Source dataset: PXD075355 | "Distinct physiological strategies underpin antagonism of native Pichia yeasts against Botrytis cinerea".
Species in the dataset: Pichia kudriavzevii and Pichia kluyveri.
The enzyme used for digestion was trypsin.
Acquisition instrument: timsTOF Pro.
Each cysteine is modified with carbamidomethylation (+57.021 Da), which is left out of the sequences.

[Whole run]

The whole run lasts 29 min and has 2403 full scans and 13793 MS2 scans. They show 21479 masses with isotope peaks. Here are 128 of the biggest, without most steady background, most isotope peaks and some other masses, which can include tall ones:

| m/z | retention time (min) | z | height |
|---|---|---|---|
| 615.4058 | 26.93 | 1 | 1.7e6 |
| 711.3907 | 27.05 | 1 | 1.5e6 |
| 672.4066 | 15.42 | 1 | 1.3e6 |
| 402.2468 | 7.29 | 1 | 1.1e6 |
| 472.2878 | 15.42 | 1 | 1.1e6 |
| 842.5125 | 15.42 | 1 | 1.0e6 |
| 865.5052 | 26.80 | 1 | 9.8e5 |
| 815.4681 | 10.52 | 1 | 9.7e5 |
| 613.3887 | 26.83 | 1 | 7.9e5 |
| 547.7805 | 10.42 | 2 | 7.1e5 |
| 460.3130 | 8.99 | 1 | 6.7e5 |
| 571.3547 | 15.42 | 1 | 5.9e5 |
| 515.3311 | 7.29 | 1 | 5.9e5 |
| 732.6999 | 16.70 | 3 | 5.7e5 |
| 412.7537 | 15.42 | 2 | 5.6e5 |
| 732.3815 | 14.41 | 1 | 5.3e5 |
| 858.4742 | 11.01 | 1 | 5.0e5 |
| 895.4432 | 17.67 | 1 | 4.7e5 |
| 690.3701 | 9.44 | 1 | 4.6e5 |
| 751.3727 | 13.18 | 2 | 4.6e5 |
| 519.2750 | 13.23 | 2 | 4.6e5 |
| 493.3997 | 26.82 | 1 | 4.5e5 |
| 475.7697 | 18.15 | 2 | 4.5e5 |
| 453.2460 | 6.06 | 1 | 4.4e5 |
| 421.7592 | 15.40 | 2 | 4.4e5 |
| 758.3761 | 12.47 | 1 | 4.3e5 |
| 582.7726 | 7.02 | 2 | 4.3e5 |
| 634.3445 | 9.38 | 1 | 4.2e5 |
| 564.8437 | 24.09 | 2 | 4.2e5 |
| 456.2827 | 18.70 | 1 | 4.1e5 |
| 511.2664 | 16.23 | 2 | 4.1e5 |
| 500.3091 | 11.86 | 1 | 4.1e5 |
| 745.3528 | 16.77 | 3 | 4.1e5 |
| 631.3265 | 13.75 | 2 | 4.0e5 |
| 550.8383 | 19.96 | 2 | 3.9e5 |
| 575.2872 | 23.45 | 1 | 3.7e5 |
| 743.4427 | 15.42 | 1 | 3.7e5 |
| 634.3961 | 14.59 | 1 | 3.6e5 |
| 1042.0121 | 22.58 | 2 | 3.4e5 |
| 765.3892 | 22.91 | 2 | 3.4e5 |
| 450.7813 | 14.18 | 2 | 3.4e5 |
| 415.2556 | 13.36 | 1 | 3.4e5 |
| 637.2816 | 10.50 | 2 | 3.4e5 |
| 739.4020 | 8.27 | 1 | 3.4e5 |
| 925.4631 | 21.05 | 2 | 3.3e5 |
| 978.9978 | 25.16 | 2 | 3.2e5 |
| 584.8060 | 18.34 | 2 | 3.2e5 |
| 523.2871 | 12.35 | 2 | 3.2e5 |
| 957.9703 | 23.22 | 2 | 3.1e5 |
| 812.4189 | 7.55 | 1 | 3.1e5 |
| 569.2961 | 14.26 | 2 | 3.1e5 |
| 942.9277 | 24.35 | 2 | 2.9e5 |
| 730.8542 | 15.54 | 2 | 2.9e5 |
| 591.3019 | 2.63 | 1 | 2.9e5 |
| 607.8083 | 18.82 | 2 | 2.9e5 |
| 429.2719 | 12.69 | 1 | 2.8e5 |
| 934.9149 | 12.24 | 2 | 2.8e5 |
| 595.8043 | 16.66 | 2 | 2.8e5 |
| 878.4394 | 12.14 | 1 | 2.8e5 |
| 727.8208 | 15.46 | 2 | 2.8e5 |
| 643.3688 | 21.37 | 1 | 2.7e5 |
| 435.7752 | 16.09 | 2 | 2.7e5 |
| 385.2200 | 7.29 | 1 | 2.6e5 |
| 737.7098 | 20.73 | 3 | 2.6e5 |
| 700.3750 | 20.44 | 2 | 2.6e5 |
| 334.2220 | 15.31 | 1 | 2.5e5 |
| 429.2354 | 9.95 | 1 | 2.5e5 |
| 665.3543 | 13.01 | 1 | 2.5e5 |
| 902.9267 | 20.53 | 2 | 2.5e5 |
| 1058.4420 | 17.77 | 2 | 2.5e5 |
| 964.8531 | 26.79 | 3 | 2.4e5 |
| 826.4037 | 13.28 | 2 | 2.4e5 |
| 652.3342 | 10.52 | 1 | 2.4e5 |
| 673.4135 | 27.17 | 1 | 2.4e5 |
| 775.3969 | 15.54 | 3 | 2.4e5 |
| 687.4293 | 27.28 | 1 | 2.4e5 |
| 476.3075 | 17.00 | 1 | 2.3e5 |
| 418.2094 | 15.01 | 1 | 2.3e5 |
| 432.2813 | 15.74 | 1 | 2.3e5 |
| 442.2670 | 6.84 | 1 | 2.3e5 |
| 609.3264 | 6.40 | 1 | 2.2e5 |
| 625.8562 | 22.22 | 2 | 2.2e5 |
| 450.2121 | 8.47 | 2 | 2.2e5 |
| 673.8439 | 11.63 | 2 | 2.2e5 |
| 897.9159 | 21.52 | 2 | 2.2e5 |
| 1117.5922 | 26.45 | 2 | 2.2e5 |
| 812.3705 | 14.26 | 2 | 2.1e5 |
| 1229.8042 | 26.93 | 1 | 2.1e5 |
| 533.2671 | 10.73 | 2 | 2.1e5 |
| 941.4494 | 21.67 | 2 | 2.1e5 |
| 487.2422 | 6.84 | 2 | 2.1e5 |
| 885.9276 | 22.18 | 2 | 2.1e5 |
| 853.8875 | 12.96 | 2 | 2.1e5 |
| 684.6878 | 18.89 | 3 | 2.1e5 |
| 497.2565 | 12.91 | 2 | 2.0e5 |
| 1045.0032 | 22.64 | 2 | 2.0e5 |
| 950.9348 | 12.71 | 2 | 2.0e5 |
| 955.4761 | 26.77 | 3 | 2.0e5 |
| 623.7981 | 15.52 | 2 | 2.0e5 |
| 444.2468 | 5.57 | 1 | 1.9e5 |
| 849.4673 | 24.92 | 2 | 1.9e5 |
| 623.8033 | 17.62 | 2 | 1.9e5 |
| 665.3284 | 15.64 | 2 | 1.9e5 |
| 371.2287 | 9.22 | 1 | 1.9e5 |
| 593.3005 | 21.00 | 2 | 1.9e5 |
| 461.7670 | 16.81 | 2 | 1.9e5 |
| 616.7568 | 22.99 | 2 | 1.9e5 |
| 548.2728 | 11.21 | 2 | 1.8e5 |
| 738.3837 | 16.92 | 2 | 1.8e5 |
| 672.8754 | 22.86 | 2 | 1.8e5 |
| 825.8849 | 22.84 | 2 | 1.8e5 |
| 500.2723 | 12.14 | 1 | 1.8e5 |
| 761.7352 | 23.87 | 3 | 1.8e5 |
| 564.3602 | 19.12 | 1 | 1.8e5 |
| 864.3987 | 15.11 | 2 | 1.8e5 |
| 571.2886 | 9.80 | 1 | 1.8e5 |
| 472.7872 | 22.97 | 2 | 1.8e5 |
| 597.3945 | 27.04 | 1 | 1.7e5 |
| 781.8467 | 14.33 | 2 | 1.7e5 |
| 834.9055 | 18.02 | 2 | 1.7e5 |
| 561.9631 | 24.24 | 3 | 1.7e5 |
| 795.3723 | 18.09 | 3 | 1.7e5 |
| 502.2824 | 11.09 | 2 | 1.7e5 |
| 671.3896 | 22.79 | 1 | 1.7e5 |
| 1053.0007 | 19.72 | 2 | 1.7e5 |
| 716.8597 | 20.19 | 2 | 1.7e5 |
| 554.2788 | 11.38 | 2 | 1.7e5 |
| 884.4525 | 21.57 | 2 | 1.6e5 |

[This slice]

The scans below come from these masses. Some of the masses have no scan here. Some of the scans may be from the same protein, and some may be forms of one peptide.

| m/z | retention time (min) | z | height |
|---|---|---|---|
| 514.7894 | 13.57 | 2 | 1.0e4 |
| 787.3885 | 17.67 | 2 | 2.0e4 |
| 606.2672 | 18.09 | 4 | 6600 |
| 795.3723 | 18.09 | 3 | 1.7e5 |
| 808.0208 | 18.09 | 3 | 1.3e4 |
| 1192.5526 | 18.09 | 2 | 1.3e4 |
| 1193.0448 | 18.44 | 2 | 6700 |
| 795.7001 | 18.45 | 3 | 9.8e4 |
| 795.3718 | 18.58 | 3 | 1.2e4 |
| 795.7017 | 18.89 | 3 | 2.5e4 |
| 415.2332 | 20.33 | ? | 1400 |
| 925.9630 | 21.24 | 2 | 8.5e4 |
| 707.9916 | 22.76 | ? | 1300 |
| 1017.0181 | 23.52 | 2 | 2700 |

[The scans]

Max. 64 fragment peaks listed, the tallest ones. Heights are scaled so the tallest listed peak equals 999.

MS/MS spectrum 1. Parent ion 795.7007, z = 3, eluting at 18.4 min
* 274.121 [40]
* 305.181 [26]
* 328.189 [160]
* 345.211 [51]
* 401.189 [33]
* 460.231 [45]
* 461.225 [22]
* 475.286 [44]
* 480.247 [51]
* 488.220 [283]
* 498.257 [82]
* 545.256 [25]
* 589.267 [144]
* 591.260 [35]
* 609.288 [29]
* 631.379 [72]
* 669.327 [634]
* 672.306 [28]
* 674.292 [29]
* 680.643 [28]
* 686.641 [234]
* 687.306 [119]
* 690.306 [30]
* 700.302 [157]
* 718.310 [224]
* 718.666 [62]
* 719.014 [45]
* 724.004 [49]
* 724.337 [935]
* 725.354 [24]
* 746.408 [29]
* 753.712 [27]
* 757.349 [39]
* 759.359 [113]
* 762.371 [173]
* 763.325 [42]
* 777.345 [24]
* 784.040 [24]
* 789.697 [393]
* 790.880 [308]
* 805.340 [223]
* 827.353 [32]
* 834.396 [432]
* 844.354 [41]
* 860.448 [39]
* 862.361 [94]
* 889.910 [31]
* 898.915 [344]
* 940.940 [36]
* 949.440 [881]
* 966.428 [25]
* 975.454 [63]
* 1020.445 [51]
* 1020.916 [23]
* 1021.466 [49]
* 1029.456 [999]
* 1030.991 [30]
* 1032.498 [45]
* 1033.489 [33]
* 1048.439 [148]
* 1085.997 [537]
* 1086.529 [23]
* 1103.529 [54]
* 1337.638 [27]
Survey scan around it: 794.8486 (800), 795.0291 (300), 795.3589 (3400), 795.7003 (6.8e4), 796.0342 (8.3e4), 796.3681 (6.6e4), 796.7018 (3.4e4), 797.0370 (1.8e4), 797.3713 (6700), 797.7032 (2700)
Assignment: DVLCTESGWPHAGDNN(deam)GVAVASK (high, 98%)
Assigned peaks:
ion	m/z
LC internal	274.121
y(3)+	305.181
b(3)+	328.189
y(5)+	475.286
b(4)+	488.220
b(5)+	589.267
y(7)+	631.379
y(14)++	669.327
y(20)+++	686.641
b(6)-H2O+	700.302
b(6)+	718.310
y(21)+++	724.337
y(8)+	746.408
y(15)++	762.371
b(14)++	763.325
a(7)+	777.345
precursor-H2O+++	789.697
y(16)++	790.880
b(7)+	805.340
y(17)++	834.396
b(8)-H2O+	844.354
y(9)+	860.448
b(8)+	862.361
y(18)-H2O++	889.910
y(18)++	898.915
y(19)-NH3++	940.940
y(19)++	949.440
y(20)-H2O++	1020.445
y(20)++	1029.456
y(11)+	1032.498
b(9)+	1048.439
y(21)++	1085.997
y(12)+	1103.529
y(14)+	1337.638

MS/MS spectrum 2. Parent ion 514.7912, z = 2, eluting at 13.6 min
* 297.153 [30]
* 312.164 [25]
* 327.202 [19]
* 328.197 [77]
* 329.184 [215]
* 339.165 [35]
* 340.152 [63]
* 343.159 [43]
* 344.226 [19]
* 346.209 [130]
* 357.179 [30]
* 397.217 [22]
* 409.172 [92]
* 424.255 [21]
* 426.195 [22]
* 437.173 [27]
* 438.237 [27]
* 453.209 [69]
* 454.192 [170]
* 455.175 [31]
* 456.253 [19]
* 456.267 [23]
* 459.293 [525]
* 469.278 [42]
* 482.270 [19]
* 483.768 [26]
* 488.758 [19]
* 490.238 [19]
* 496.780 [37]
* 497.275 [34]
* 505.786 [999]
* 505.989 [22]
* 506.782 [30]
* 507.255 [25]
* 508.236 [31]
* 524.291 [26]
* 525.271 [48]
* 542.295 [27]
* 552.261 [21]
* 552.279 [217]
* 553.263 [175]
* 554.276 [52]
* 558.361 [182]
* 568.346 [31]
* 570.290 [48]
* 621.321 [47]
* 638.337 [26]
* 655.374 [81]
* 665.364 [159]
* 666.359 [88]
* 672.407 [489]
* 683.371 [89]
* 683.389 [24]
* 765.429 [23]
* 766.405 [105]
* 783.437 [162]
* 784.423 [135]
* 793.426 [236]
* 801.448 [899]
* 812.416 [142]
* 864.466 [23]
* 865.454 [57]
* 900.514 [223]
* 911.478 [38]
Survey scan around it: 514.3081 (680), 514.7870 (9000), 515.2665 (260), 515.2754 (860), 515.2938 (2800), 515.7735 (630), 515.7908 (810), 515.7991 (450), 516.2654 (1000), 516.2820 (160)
Assignment: QVENVLQAK (high, 99%)
Assigned peaks:
ion	m/z
NVL internal	327.202
y(3)-H2O+	328.197
a(3)+	329.184
b(3)-H2O+	339.165
b(3)-NH3+	340.152
VEN internal	343.159
y(3)+	346.209
b(3)+	357.179
b(4)-H2O+	453.209
b(4)-NH3+	454.192
y(4)+	459.293
precursor-H2O++	505.786
a(5)+	542.295
b(5)-H2O+	552.279
b(5)-NH3+	553.263
y(5)+	558.361
b(5)+	570.290
y(6)-NH3+	655.374
b(6)-H2O+	665.364
y(6)+	672.407
b(6)+	683.371
y(7)-H2O+	783.437
y(7)-NH3+	784.423
b(7)-H2O+	793.426
y(7)+	801.448
b(8)-H2O+	864.466
y(8)+	900.514

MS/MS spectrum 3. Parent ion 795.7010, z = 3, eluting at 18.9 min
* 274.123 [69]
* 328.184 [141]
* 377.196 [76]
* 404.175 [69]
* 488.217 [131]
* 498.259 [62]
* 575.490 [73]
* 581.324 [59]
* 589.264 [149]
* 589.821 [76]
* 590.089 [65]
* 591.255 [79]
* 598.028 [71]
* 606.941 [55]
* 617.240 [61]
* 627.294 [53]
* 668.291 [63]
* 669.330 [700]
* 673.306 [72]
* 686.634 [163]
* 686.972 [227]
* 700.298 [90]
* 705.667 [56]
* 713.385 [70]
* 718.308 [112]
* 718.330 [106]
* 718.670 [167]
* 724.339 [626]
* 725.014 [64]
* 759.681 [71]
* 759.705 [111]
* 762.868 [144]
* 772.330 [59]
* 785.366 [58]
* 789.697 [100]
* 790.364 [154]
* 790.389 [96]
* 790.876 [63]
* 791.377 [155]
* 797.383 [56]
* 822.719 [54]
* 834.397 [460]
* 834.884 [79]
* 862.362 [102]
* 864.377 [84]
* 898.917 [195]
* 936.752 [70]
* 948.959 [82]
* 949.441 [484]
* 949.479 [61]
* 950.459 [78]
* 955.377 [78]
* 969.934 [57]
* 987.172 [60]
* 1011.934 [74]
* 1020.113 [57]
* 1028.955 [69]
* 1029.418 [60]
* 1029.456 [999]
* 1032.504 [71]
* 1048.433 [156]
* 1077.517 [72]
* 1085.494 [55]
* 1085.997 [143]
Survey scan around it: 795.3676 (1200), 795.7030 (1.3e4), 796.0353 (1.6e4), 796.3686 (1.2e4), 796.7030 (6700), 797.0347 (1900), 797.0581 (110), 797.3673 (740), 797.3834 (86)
The same precursor as scan 1 and at about the same time. The peaks in common include scan 1's y(14)++, y(16)++, y(17)++, y(18)++, y(19)++, y(20)++, y(20)+++ and y(21)++.
Assignment: DVLCTESGWPHAGDNN(deam)GVAVASK (medium, 75%) or DVLCTESGWPHAGDN(deam)NGVAVASK (very low, 15%)
Assigned peaks (best match):
ion	m/z
LC internal	274.123
b(3)+	328.184
b(4)+	488.217
b(5)+	589.264
b(12)-H2O++	668.291
y(14)++	669.330
y(20)+++	686.634
y(20)+++ iso1	686.972
b(6)-H2O+	700.298
b(6)+	718.308
precursor-H2O+++	789.697
y(16)++	790.876
y(17)++	834.397
b(8)+	862.362
y(18)++	898.917
y(19)++	949.441
y(20)++	1029.456
y(11)+	1032.504
b(9)+	1048.433
y(21)++	1085.997

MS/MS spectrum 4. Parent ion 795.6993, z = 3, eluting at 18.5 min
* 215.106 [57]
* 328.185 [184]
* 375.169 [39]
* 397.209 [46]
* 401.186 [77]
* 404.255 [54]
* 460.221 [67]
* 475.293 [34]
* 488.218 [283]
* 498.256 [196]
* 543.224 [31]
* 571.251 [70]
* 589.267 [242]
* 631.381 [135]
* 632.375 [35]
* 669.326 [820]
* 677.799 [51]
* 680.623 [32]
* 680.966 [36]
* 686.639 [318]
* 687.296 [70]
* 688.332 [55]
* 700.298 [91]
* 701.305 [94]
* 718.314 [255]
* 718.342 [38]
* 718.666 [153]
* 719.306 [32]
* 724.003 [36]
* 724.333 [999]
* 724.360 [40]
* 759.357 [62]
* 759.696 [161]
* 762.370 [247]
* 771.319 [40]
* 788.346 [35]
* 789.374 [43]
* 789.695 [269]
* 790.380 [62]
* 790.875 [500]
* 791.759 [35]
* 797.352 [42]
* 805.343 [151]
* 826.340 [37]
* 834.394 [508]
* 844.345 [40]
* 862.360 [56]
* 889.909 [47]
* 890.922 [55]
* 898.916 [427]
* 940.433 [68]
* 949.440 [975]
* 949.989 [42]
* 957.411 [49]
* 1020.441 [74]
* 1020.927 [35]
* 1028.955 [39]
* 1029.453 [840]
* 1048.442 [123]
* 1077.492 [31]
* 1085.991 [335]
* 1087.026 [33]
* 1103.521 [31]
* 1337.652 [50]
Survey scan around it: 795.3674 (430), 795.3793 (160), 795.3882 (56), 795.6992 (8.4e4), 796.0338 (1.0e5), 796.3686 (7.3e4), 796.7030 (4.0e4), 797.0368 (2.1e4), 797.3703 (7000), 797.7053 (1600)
The same precursor as scan 1 and at about the same time. Shared peaks include that scan's y(16)++, y(17)++, y(18)++, y(19)++, y(20)++, y(20)+++, y(21)++ and y(21)+++.
Assignment: DVLCTESGWPHAGDNN(deam)GVAVASK (medium, 80%) or DVLCTESGWPHAGDN(deam)NGVAVASK (very low, 10%)
Assigned peaks (best match):
ion	m/z
b(2)+	215.106
b(3)+	328.185
LCT internal	375.169
y(4)+	404.255
a(4)+	460.221
y(5)+	475.293
b(4)+	488.218
b(5)-H2O+	571.251
b(5)+	589.267
y(7)+	631.381
y(14)++	669.326
y(20)+++	686.639
b(6)-H2O+	700.298
b(6)+	718.314
y(21)+++	724.333
y(15)++	762.370
precursor-H2O+++	789.695
y(16)++	790.875
b(7)+	805.343
y(17)++	834.394
b(8)-H2O+	844.345
b(8)+	862.360
y(18)-H2O++	889.909
y(18)++	898.916
y(19)-H2O++	940.433
y(19)++	949.440
y(20)-H2O++	1020.441
y(20)-NH3++	1020.927
y(20)++	1029.453
b(9)+	1048.442
y(21)-NH3++	1077.492
y(21)++	1085.991
y(12)+	1103.521
y(14)+	1337.652

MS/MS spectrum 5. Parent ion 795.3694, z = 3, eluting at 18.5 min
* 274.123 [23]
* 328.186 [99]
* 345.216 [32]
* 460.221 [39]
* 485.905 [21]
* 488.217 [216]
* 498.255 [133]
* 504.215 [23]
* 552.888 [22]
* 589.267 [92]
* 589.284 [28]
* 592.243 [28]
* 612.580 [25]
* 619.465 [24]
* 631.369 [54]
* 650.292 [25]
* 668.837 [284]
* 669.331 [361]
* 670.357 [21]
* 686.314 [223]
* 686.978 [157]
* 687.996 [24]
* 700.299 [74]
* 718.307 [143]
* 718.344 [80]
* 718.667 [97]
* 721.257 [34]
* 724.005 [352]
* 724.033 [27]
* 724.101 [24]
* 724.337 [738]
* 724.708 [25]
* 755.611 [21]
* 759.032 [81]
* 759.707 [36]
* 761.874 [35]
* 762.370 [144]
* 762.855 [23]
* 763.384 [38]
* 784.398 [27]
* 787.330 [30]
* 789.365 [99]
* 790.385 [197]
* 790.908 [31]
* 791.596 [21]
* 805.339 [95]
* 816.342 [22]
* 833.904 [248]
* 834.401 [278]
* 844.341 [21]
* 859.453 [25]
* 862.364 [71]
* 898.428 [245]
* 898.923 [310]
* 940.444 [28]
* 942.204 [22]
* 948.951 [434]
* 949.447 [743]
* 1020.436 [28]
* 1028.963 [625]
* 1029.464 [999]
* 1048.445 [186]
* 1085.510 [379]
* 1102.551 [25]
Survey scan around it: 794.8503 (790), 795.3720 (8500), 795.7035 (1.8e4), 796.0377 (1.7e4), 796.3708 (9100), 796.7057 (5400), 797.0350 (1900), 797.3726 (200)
Compared with scan 1, the neutral mass is about 0.99 Da lighter. Shared peaks include scan 1's b(3)+, b(4)+, b(5)+, b(6)+, b(7)+, b(8)+, b(9)+ and y(7)+. Shifted by that mass, divided by the ion's charge: scan 1's y(9)+ to 859.453, y(12)+ to 1102.551, y(14)++ to 668.837, y(15)++ to 761.874, y(16)++ to 790.385.
Assignment: DVLCTESGWPHAGDNNGVAVASK (high, 99%)
Assigned peaks:
ion	m/z
LC internal	274.123
b(3)+	328.186
a(4)+	460.221
b(4)+	488.217
LCTE internal	504.215
b(5)+	589.267
y(7)+	631.369
y(14)++	668.837
y(20)+++	686.314
b(6)-H2O+	700.299
b(6)+	718.307
y(21)+++	724.005
y(21)+++ iso1	724.337
y(15)++	761.874
b(7)-H2O+	787.330
precursor-H2O+++	789.365
y(16)++	790.385
b(7)+	805.339
y(17)++	833.904
y(17)++ iso1	834.401
b(8)-H2O+	844.341
y(9)+	859.453
b(8)+	862.364
y(18)++	898.428
y(18)++ iso1	898.923
y(19)-NH3++	940.444
y(19)++	948.951
y(19)++ iso1	949.447
y(20)-NH3++	1020.436
y(20)++	1028.963
y(20)++ iso1	1029.464
b(9)+	1048.445
y(21)++	1085.510
y(12)+	1102.551

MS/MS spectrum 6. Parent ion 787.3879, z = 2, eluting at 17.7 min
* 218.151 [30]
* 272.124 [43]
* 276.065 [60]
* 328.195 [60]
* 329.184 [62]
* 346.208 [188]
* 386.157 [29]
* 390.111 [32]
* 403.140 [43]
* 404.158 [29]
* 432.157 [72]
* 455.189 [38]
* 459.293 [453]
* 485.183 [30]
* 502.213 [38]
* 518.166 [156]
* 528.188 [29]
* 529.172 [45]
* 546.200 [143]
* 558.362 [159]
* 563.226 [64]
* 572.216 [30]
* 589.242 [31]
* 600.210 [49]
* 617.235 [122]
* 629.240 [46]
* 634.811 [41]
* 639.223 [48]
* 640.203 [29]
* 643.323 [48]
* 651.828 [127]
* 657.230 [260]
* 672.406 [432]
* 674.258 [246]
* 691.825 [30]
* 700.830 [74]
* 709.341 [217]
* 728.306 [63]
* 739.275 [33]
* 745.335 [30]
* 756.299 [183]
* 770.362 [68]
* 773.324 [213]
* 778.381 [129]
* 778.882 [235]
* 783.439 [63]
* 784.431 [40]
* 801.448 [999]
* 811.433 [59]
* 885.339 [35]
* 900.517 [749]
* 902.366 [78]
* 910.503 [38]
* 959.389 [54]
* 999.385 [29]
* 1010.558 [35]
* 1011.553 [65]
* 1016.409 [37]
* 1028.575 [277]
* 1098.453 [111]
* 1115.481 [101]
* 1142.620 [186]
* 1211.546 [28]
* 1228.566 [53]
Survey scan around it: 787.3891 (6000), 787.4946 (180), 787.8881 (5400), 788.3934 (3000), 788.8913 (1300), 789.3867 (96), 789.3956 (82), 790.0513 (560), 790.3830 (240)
Relative to scan 2, the neutral mass is about 545.19 Da heavier. Shared peaks include that scan's y(3)+, y(4)+, y(5)+, y(6)+, y(7)+ and y(8)+. Moved by the same mass: that scan's b(3)+ to 902.366 (b(8)+ here), b(5)+ to 1115.481 (b(10)+ here), b(6)+ to 1228.566 (b(11)+ here).
Assignment: GVDCNQVENVLQAK (high, 99%)
Assigned peaks:
ion	m/z
y(2)+	218.151
b(3)+	272.124
DC internal	276.065
y(3)-NH3+	329.184
y(3)+	346.208
DCN internal	390.111
CNQ internal	403.140
a(4)+	404.158
b(4)+	432.157
y(4)+	459.293
DCNQ internal	518.166
b(5)-H2O+	528.188
b(5)-NH3+	529.172
b(5)+	546.200
y(5)+	558.362
y(11)++	651.828
b(6)-NH3+	657.230
y(6)+	672.406
b(6)+	674.258
y(12)-NH3++	700.830
y(12)++	709.341
a(7)+	745.335
b(7)-NH3+	756.299
b(7)+	773.324
precursor-H2O++	778.381
precursor-NH3++	778.882
y(7)-H2O+	783.439
y(7)+	801.448
b(8)-NH3+	885.339
y(8)+	900.517
b(8)+	902.366
b(9)-NH3+	999.385
y(9)-H2O+	1010.558
y(9)-NH3+	1011.553
b(9)+	1016.409
y(9)+	1028.575
b(10)-NH3+	1098.453
b(10)+	1115.481
y(10)+	1142.620
b(11)-NH3+	1211.546
b(11)+	1228.566

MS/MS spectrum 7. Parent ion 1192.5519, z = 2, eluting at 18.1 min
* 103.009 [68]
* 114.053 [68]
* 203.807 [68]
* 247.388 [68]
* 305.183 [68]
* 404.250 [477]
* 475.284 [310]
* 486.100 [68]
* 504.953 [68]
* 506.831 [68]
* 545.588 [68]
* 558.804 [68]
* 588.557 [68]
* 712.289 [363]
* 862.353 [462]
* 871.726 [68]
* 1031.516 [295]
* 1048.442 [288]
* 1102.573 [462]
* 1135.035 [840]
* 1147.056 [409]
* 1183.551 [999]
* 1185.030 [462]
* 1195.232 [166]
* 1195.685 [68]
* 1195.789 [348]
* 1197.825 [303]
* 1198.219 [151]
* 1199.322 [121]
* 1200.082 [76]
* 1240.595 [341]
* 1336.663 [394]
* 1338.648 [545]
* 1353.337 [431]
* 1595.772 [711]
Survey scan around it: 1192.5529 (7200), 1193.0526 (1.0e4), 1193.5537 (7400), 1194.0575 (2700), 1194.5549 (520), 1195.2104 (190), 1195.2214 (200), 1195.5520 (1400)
Against scan 1, this peptide measures about 0.99 Da lighter. Recurring here: that scan's b(8)+, b(9)+, y(3)+ and y(5)+. Moved by the same mass: scan 1's y(11)+ to 1031.516, y(14)+ to 1336.663.
Assignment: DVLCTESGWPHAGDNNGVAVASK (fairly high, 90%)
Assigned peaks:
ion	m/z
y(3)+	305.183
y(4)+	404.250
y(5)+	475.284
b(8)+	862.353
y(11)+	1031.516
b(9)+	1048.442
y(22)++	1135.035
precursor-H2O++	1183.551
y(14)+	1336.663

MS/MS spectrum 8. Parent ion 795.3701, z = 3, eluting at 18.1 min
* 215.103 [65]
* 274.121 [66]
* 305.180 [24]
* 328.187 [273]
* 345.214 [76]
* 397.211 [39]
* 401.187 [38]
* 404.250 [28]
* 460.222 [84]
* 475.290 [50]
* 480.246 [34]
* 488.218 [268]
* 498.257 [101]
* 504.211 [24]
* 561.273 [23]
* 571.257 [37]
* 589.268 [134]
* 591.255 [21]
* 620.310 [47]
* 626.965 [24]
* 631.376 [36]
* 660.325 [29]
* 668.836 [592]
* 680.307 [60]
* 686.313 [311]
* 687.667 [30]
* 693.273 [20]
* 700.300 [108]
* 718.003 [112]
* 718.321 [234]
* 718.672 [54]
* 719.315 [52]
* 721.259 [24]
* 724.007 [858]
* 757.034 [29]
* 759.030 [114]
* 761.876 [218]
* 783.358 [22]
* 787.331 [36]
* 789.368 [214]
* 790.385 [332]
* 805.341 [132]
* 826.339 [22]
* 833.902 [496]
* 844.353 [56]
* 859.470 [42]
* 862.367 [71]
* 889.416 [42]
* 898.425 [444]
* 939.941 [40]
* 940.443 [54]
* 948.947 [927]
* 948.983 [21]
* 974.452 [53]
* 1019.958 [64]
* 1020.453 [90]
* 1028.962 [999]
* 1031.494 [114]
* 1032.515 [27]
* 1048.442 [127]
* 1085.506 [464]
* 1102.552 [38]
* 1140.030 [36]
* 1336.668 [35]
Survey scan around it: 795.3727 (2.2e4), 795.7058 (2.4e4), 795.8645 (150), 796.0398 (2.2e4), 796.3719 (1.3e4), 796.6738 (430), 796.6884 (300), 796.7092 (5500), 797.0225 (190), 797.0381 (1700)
Same neutral mass as scan 7, at another charge and at about the same time. The peaks in common include scan 7's b(8)+, b(9)+, y(3)+, y(4)+, y(5)+ and y(14)+.
Assignment: DVLCTESGWPHAGDNNGVAVASK (high, 99%)
Assigned peaks:
ion	m/z
b(2)+	215.103
LC internal	274.121
y(3)+	305.180
b(3)+	328.187
y(4)+	404.250
a(4)+	460.222
y(5)+	475.290
b(4)+	488.218
LCTE internal	504.211
a(5)+	561.273
b(5)-H2O+	571.257
b(5)+	589.268
y(13)++	620.310
y(7)+	631.376
y(14)-NH3++	660.325
y(14)++	668.836
y(20)+++	686.313
b(6)-H2O+	700.300
y(21)+++	724.007
y(22)+++	757.034
y(15)++	761.876
b(7)-H2O+	787.331
precursor-H2O+++	789.368
y(16)++	790.385
b(7)+	805.341
y(17)++	833.902
b(8)-H2O+	844.353
y(9)+	859.470
b(8)+	862.367
y(18)-H2O++	889.416
y(18)++	898.425
y(19)-H2O++	939.941
y(19)-NH3++	940.443
y(19)++	948.947
y(20)-H2O++	1019.958
y(20)-NH3++	1020.453
y(20)++	1028.962
b(9)+	1048.442
y(21)++	1085.506
y(12)+	1102.552
y(14)+	1336.668

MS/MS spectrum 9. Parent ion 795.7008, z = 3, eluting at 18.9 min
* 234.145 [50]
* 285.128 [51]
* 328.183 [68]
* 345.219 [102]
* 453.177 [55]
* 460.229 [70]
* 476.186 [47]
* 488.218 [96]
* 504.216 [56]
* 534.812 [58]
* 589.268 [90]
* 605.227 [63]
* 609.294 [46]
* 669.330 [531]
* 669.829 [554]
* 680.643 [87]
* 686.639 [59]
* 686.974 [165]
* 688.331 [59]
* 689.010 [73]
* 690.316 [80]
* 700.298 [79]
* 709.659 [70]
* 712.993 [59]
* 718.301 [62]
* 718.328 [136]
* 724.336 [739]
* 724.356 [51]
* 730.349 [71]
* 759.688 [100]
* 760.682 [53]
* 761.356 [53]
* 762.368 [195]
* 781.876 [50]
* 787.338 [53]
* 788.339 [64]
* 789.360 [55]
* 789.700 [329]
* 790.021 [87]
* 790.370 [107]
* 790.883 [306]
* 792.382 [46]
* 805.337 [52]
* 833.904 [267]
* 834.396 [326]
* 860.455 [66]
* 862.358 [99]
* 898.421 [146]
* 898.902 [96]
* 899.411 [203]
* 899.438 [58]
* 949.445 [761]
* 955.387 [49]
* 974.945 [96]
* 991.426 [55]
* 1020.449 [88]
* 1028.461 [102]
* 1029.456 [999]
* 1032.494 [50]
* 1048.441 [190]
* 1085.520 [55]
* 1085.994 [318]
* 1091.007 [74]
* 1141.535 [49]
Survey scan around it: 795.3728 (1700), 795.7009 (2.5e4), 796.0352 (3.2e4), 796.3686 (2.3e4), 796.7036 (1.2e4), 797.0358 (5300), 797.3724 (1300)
Same precursor as scan 1 and at about the same time. The peaks in common include that scan's y(16)++, y(17)++, y(18)++, y(19)++, y(20)++, y(20)+++, y(21)++ and y(21)+++.
Assignment: DVLCTESGWPHAGDNN(deam)GVAVASK (medium, 80%) or DVLCTESGWPHAGDN(deam)NGVAVASK (very low, 15%)
Assigned peaks (best match):
ion	m/z
y(2)+	234.145
b(3)+	328.183
b(4)+	488.218
LCTE internal	504.216
b(5)+	589.268
y(14)++	669.330
y(14)++ iso1	669.829
y(20)+++	686.639
a(6)+	690.316
b(6)-H2O+	700.298
b(6)+	718.301
y(21)+++	724.336
y(15)++	762.368
y(16)-H2O++	781.876
b(7)-H2O+	787.338
precursor-H2O+++	789.700
precursor-NH3+++	790.021
y(16)++	790.883
b(7)+	805.337
y(17)++	834.396
y(9)+	860.455
b(8)+	862.358
y(18)++	898.902
y(18)++ iso1	899.411
y(19)++	949.445
b(19)++	991.426
y(20)-H2O++	1020.449
y(20)++	1029.456
y(11)+	1032.494
b(9)+	1048.441
y(12)-H2O+	1085.520
y(21)++	1085.994

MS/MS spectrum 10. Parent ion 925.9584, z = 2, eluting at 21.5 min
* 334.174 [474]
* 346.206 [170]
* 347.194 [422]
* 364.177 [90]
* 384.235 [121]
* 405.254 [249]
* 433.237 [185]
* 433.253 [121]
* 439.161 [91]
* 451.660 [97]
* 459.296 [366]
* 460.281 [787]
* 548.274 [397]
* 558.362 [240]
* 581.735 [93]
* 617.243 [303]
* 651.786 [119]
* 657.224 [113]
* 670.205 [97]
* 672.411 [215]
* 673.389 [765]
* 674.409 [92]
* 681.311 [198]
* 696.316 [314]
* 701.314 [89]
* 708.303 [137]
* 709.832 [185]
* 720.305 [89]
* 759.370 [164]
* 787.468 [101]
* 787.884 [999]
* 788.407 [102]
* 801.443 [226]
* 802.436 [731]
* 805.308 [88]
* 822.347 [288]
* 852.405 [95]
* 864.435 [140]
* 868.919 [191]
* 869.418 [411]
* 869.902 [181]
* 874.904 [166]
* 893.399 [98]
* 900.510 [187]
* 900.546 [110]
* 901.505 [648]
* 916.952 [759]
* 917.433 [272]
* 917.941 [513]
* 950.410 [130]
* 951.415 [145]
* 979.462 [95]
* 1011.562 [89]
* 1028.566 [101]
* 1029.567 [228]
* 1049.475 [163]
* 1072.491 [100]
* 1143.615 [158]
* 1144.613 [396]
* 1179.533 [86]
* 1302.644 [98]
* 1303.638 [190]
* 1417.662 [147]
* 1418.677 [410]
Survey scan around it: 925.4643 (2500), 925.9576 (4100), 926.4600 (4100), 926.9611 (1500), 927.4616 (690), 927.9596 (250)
Relative to scan 6, this peptide measures about 277.14 Da heavier. Shared peaks include scan 6's y(3)+, y(4)+ and y(5)+.
Assignment: LYGVDCNQVEN(deam)VLQAK (medium, 80%) or LYGVDCNQVENVLQ(deam)AK (very low, 15%)
Assigned peaks (best match):
ion	m/z
b(3)+	334.174
y(3)+	346.206
a(4)+	405.254
b(4)+	433.237
y(4)+	459.296
b(5)+	548.274
y(5)+	558.362
y(6)+	673.389
y(12)-NH3++	701.314
b(6)+	708.303
y(12)++	709.832
y(13)++	759.370
y(14)++	787.884
y(7)+	802.436
b(7)-NH3+	805.308
b(7)+	822.347
y(15)++	869.418
y(8)+	901.505
precursor-H2O++	916.952
precursor-NH3++	917.433
precursor-NH3++ iso1	917.941
b(8)+	950.410
b(8)+ iso1	951.415
y(9)-H2O+	1011.562
y(9)+	1029.567
b(9)+	1049.475
y(10)+	1143.615
y(11)+	1303.638
y(12)+	1418.677

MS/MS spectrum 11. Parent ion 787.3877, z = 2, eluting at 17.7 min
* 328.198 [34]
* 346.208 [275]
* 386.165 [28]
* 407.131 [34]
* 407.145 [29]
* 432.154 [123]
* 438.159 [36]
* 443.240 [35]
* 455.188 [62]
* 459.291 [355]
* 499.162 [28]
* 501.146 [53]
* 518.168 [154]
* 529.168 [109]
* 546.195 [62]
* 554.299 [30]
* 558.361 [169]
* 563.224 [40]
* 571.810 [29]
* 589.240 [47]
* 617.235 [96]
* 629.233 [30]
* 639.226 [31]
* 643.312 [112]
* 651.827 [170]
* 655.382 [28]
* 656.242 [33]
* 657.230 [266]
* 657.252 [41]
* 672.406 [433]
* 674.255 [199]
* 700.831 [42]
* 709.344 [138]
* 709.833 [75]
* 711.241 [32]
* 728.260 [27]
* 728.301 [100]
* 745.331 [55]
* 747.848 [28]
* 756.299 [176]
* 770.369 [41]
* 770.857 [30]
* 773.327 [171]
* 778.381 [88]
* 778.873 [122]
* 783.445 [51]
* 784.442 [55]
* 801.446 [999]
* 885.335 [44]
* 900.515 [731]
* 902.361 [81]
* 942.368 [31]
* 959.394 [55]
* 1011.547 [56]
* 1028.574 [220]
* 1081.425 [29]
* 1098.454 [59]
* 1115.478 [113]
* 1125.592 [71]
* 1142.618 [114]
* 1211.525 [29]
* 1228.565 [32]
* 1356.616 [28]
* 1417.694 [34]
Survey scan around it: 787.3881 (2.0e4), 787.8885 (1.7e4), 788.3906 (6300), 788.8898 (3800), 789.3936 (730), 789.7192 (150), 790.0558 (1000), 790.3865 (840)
The same precursor as scan 6 and at about the same time. Recurring here: that scan's y(5)+, y(6)+, y(7)+, y(8)+, y(9)+, y(10)+, y(11)++ and y(12)++.
Assignment: GVDCNQVENVLQAK (high, 99%)
Assigned peaks:
ion	m/z
y(3)-H2O+	328.198
y(3)+	346.208
b(4)+	432.154
y(4)+	459.291
DCNQ internal	518.168
b(5)-NH3+	529.168
b(5)+	546.195
y(5)+	558.361
y(10)++	571.810
y(11)-NH3++	643.312
y(11)++	651.827
y(6)-NH3+	655.382
b(6)-H2O+	656.242
b(6)-NH3+	657.230
y(6)+	672.406
b(6)+	674.255
y(12)-NH3++	700.831
y(12)++	709.344
a(7)+	745.331
b(7)-NH3+	756.299
b(7)+	773.327
precursor-H2O++	778.381
precursor-NH3++	778.873
y(7)-H2O+	783.445
y(7)+	801.446
b(8)-NH3+	885.335
y(8)+	900.515
b(8)+	902.361
y(9)-NH3+	1011.547
y(9)+	1028.574
b(10)-NH3+	1098.454
b(10)+	1115.478
y(10)-NH3+	1125.592
y(10)+	1142.618
b(11)-NH3+	1211.525
b(11)+	1228.565
b(12)+	1356.616
y(12)+	1417.694

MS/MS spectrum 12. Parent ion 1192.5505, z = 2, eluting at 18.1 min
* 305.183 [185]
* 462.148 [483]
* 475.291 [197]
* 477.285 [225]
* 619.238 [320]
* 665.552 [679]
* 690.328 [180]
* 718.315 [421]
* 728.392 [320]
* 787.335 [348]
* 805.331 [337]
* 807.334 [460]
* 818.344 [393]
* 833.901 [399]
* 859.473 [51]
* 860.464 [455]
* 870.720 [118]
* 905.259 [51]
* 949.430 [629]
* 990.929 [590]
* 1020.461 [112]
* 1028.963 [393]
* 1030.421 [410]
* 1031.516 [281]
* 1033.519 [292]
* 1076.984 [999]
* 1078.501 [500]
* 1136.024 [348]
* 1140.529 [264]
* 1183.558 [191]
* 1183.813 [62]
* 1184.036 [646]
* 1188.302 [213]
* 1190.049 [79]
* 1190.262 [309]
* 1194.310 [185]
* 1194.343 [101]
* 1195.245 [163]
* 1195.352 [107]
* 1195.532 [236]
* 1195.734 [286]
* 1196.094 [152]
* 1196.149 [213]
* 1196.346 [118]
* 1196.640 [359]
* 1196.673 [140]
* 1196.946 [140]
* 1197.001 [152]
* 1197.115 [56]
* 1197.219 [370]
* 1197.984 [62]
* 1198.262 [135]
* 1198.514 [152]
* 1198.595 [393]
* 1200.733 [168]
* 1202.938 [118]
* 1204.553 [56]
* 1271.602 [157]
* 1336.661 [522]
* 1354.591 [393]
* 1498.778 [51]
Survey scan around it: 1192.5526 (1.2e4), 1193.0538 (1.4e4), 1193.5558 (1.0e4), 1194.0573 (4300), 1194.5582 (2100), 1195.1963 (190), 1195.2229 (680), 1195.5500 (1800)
Same neutral mass as scan 5, at another charge and at about the same time. Shared peaks include scan 5's b(6)+, y(17)++ and y(20)++.
Assignment: DVLCTESGWPHAGDNNGVAVASK (fairly high, 90%)
Assigned peaks:
ion	m/z
y(3)+	305.183
y(5)+	475.291
b(6)+	718.315
y(8)-NH3+	728.392
b(7)-H2O+	787.335
y(17)++	833.901
y(9)+	859.473
b(19)++	990.929
y(20)-NH3++	1020.461
y(20)++	1028.963
b(9)-H2O+	1030.421
y(11)+	1031.516
y(21)-NH3++	1076.984
precursor-H2O++	1183.558
precursor-NH3++	1184.036
y(14)+	1336.661

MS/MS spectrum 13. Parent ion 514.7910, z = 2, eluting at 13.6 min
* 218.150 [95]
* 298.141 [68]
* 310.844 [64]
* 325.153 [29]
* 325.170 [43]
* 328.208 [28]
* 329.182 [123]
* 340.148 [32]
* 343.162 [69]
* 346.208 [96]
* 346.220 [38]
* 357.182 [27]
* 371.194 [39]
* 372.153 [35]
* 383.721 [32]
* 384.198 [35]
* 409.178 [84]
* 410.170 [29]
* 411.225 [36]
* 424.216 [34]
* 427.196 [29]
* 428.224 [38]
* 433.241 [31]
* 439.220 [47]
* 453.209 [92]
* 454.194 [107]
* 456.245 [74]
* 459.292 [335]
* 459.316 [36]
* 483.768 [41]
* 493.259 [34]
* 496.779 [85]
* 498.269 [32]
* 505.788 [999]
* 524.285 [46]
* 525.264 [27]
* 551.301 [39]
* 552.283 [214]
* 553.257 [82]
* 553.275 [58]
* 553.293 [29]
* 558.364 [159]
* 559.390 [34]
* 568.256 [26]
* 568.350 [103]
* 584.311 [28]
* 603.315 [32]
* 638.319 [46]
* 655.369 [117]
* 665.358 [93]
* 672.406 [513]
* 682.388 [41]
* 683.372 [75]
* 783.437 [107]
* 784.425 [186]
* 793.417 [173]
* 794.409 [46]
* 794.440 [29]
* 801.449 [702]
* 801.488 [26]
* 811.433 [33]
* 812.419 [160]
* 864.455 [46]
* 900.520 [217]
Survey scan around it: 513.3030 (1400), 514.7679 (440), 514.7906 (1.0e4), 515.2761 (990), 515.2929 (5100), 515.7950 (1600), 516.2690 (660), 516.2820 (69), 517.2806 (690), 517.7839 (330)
The same precursor as scan 2 and at about the same time. Recurring here: scan 2's b(3)+, b(6)+, y(3)+, y(4)+, y(5)+, y(6)+, y(7)+ and y(8)+.
Assignment: QVENVLQAK (high, 99%)
Assigned peaks:
ion	m/z
y(2)+	218.150
VEN-H2O internal	325.153
a(3)+	329.182
b(3)-NH3+	340.148
VEN internal	343.162
y(3)+	346.208
b(3)+	357.182
b(4)-H2O+	453.209
b(4)-NH3+	454.194
ENVL internal	456.245
y(4)+	459.292
precursor-H2O++	505.788
b(5)-H2O+	552.283
b(5)-NH3+	553.257
y(5)+	558.364
y(6)-NH3+	655.369
b(6)-H2O+	665.358
y(6)+	672.406
b(6)+	683.372
y(7)-H2O+	783.437
y(7)-NH3+	784.425
b(7)-H2O+	793.417
b(7)-NH3+	794.409
y(7)+	801.449
b(7)+	811.433
b(8)-H2O+	864.455
y(8)+	900.520

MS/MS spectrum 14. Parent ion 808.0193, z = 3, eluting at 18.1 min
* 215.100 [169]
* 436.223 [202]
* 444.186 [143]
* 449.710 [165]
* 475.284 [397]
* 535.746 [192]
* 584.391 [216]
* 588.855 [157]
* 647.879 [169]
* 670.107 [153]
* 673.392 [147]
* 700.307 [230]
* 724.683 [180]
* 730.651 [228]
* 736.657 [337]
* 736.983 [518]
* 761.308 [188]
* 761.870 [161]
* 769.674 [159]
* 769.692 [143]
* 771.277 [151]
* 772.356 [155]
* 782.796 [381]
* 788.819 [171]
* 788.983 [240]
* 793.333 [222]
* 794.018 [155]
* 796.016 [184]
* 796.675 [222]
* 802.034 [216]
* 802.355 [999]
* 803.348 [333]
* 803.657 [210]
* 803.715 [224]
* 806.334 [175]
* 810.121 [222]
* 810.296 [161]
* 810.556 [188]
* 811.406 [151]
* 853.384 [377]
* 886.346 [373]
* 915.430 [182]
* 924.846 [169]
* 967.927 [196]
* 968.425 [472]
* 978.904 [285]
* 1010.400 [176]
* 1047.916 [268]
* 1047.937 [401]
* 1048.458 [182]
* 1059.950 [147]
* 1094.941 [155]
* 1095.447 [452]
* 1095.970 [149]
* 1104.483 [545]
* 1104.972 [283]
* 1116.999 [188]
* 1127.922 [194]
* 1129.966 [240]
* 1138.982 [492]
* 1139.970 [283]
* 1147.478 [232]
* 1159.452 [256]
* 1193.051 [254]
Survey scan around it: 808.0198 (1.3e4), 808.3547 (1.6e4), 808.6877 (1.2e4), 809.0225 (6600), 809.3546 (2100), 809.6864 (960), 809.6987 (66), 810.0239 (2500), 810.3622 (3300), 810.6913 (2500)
Assignment: DVLCTESGWPHAGDNNGVAVASK plus a calcium ion in place of two protons (+37.947 Da), site not determined (low, 40%)
Assigned peaks:
ion	m/z
b(2)+	215.100
y(5)+	475.284
b(6)-H2O+	700.307
y(21)+++	736.657
y(22)+++	769.674
precursor-NH3+++	802.355
b(17)++	924.846
y(19)++	967.927
y(20)++	1047.937
b(9)+	1048.458
b(21)++	1094.941
y(21)-NH3++	1095.970
y(21)++	1104.483
b(22)-NH3++	1129.966

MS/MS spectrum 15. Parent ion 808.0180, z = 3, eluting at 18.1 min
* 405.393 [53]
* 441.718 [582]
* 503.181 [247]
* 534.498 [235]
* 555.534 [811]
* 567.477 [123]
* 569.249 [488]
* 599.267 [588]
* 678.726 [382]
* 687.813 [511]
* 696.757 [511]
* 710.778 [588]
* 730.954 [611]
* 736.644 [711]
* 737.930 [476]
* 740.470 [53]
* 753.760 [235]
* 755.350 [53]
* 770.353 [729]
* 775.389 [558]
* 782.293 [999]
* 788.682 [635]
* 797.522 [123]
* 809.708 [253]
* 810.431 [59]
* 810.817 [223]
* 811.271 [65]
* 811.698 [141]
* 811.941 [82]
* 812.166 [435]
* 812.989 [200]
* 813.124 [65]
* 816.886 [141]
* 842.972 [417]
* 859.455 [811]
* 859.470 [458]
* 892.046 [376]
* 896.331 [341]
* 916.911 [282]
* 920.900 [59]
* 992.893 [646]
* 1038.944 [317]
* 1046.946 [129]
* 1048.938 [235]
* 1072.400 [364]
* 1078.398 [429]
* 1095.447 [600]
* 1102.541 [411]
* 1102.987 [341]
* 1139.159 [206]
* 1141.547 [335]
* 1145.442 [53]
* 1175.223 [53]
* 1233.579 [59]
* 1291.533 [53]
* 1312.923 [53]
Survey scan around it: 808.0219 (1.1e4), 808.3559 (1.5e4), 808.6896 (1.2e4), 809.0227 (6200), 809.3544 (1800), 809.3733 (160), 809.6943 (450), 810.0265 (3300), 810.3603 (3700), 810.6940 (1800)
Assignment: DVLCTESGWPHAGDNNGVAVASK and a calcium ion in place of two protons (+37.947 Da), position not fixed by the fragments (low, 40%)
Assigned peaks:
ion	m/z
y(14)++	687.813
b(14)++	782.293
y(9)+	859.470
b(16)++	896.331
y(20)-H2O++	1038.944

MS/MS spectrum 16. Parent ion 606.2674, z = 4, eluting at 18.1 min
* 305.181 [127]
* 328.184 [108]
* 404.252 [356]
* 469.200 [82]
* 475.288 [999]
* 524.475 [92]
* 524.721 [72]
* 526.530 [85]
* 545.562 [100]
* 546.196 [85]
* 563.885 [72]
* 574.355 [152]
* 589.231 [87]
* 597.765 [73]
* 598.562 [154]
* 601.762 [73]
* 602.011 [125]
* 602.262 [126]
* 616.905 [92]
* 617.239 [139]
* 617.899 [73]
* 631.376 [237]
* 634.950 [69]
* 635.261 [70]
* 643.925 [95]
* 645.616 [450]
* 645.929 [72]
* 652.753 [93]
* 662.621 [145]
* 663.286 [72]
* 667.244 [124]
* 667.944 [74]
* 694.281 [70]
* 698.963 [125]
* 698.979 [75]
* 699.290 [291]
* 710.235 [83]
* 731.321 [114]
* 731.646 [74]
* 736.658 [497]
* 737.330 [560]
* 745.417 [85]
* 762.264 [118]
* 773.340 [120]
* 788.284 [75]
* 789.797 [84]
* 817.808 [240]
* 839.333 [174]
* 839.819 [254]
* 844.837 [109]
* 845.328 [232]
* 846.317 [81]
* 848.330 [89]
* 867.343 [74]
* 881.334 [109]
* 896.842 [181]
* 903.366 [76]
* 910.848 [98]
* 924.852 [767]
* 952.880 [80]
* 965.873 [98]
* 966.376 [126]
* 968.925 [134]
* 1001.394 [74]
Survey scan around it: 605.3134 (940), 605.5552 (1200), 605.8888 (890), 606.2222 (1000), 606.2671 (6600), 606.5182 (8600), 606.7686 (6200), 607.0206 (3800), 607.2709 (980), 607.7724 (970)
Assignment: DVLCTESGWPHAGDNNGVAVASK plus a calcium ion in place of two protons (+37.947 Da), site not determined (low, 40%)
Assigned peaks:
ion	m/z
y(3)+	305.181
b(3)+	328.184
y(4)+	404.252
y(5)+	475.288
y(20)++++	524.475
y(20)++++ iso1	524.721
y(6)+	574.355
precursor-H2O++++	601.762
precursor-NH3++++	602.011
precursor-NH3++++ iso1	602.262
y(7)+	631.376
y(19)+++	645.616
y(20)+++	698.963
y(21)+++	736.658
y(8)+	745.417
b(15)++	839.333
b(17)++	924.852
b(18)-NH3++	965.873
b(18)-NH3++ iso1	966.376
b(19)-NH3++	1001.394

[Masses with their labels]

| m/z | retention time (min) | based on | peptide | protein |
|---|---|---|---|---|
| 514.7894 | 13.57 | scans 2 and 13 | QVENVLQAK | Cell surface mannoprotein MP65 (A0A1Z8JTV9) |
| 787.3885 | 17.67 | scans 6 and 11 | GVDCNQVENVLQAK | Cell surface mannoprotein MP65 (A0A1Z8JTV9) |
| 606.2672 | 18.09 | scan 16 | DVLCTESGWPHAGDNNGVAVASK and a calcium ion in place of two protons (+37.947 Da), position not fixed by the fragments (only a guess) | Cell surface mannoprotein MP65 (A0A1Z8JTV9), if the peptide is right |
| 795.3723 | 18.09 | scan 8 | DVLCTESGWPHAGDNNGVAVASK | Cell surface mannoprotein MP65 (A0A1Z8JTV9) |
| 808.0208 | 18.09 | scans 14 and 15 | DVLCTESGWPHAGDNNGVAVASK and a calcium ion in place of two protons (+37.947 Da), position not fixed by the fragments (only a guess) | Cell surface mannoprotein MP65 (A0A1Z8JTV9), if the peptide is right |
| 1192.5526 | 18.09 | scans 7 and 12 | DVLCTESGWPHAGDNNGVAVASK | Cell surface mannoprotein MP65 (A0A1Z8JTV9) |
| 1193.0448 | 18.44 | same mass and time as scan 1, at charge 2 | DVLCTESGWPHAGDNN(deam)GVAVASK | Cell surface mannoprotein MP65 (A0A1Z8JTV9) |
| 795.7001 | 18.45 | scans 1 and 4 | DVLCTESGWPHAGDNN(deam)GVAVASK | Cell surface mannoprotein MP65 (A0A1Z8JTV9) |
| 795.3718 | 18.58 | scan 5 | DVLCTESGWPHAGDNNGVAVASK | Cell surface mannoprotein MP65 (A0A1Z8JTV9) |
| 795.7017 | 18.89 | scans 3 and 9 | DVLCTESGWPHAGDNN(deam)GVAVASK (site uncertain) | Cell surface mannoprotein MP65 (A0A1Z8JTV9) |
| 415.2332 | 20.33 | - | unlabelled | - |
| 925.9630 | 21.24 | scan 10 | LYGVDCNQVEN(deam)VLQAK (site uncertain) | Cell surface mannoprotein MP65 (A0A1Z8JTV9) |
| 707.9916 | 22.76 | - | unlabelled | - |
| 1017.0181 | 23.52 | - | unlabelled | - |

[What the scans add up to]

- Scans 1, 2, 3, 4, 5, 6, 7, 8, 9, 10, 11, 12 and 13: 4 peptides of Cell surface mannoprotein MP65 (CAS74_000421, A0A1Z8JTV9). These scans cover residues 263-278 and 412-434 of its 477 residues. Scans 14, 15 and 16 may belong here too.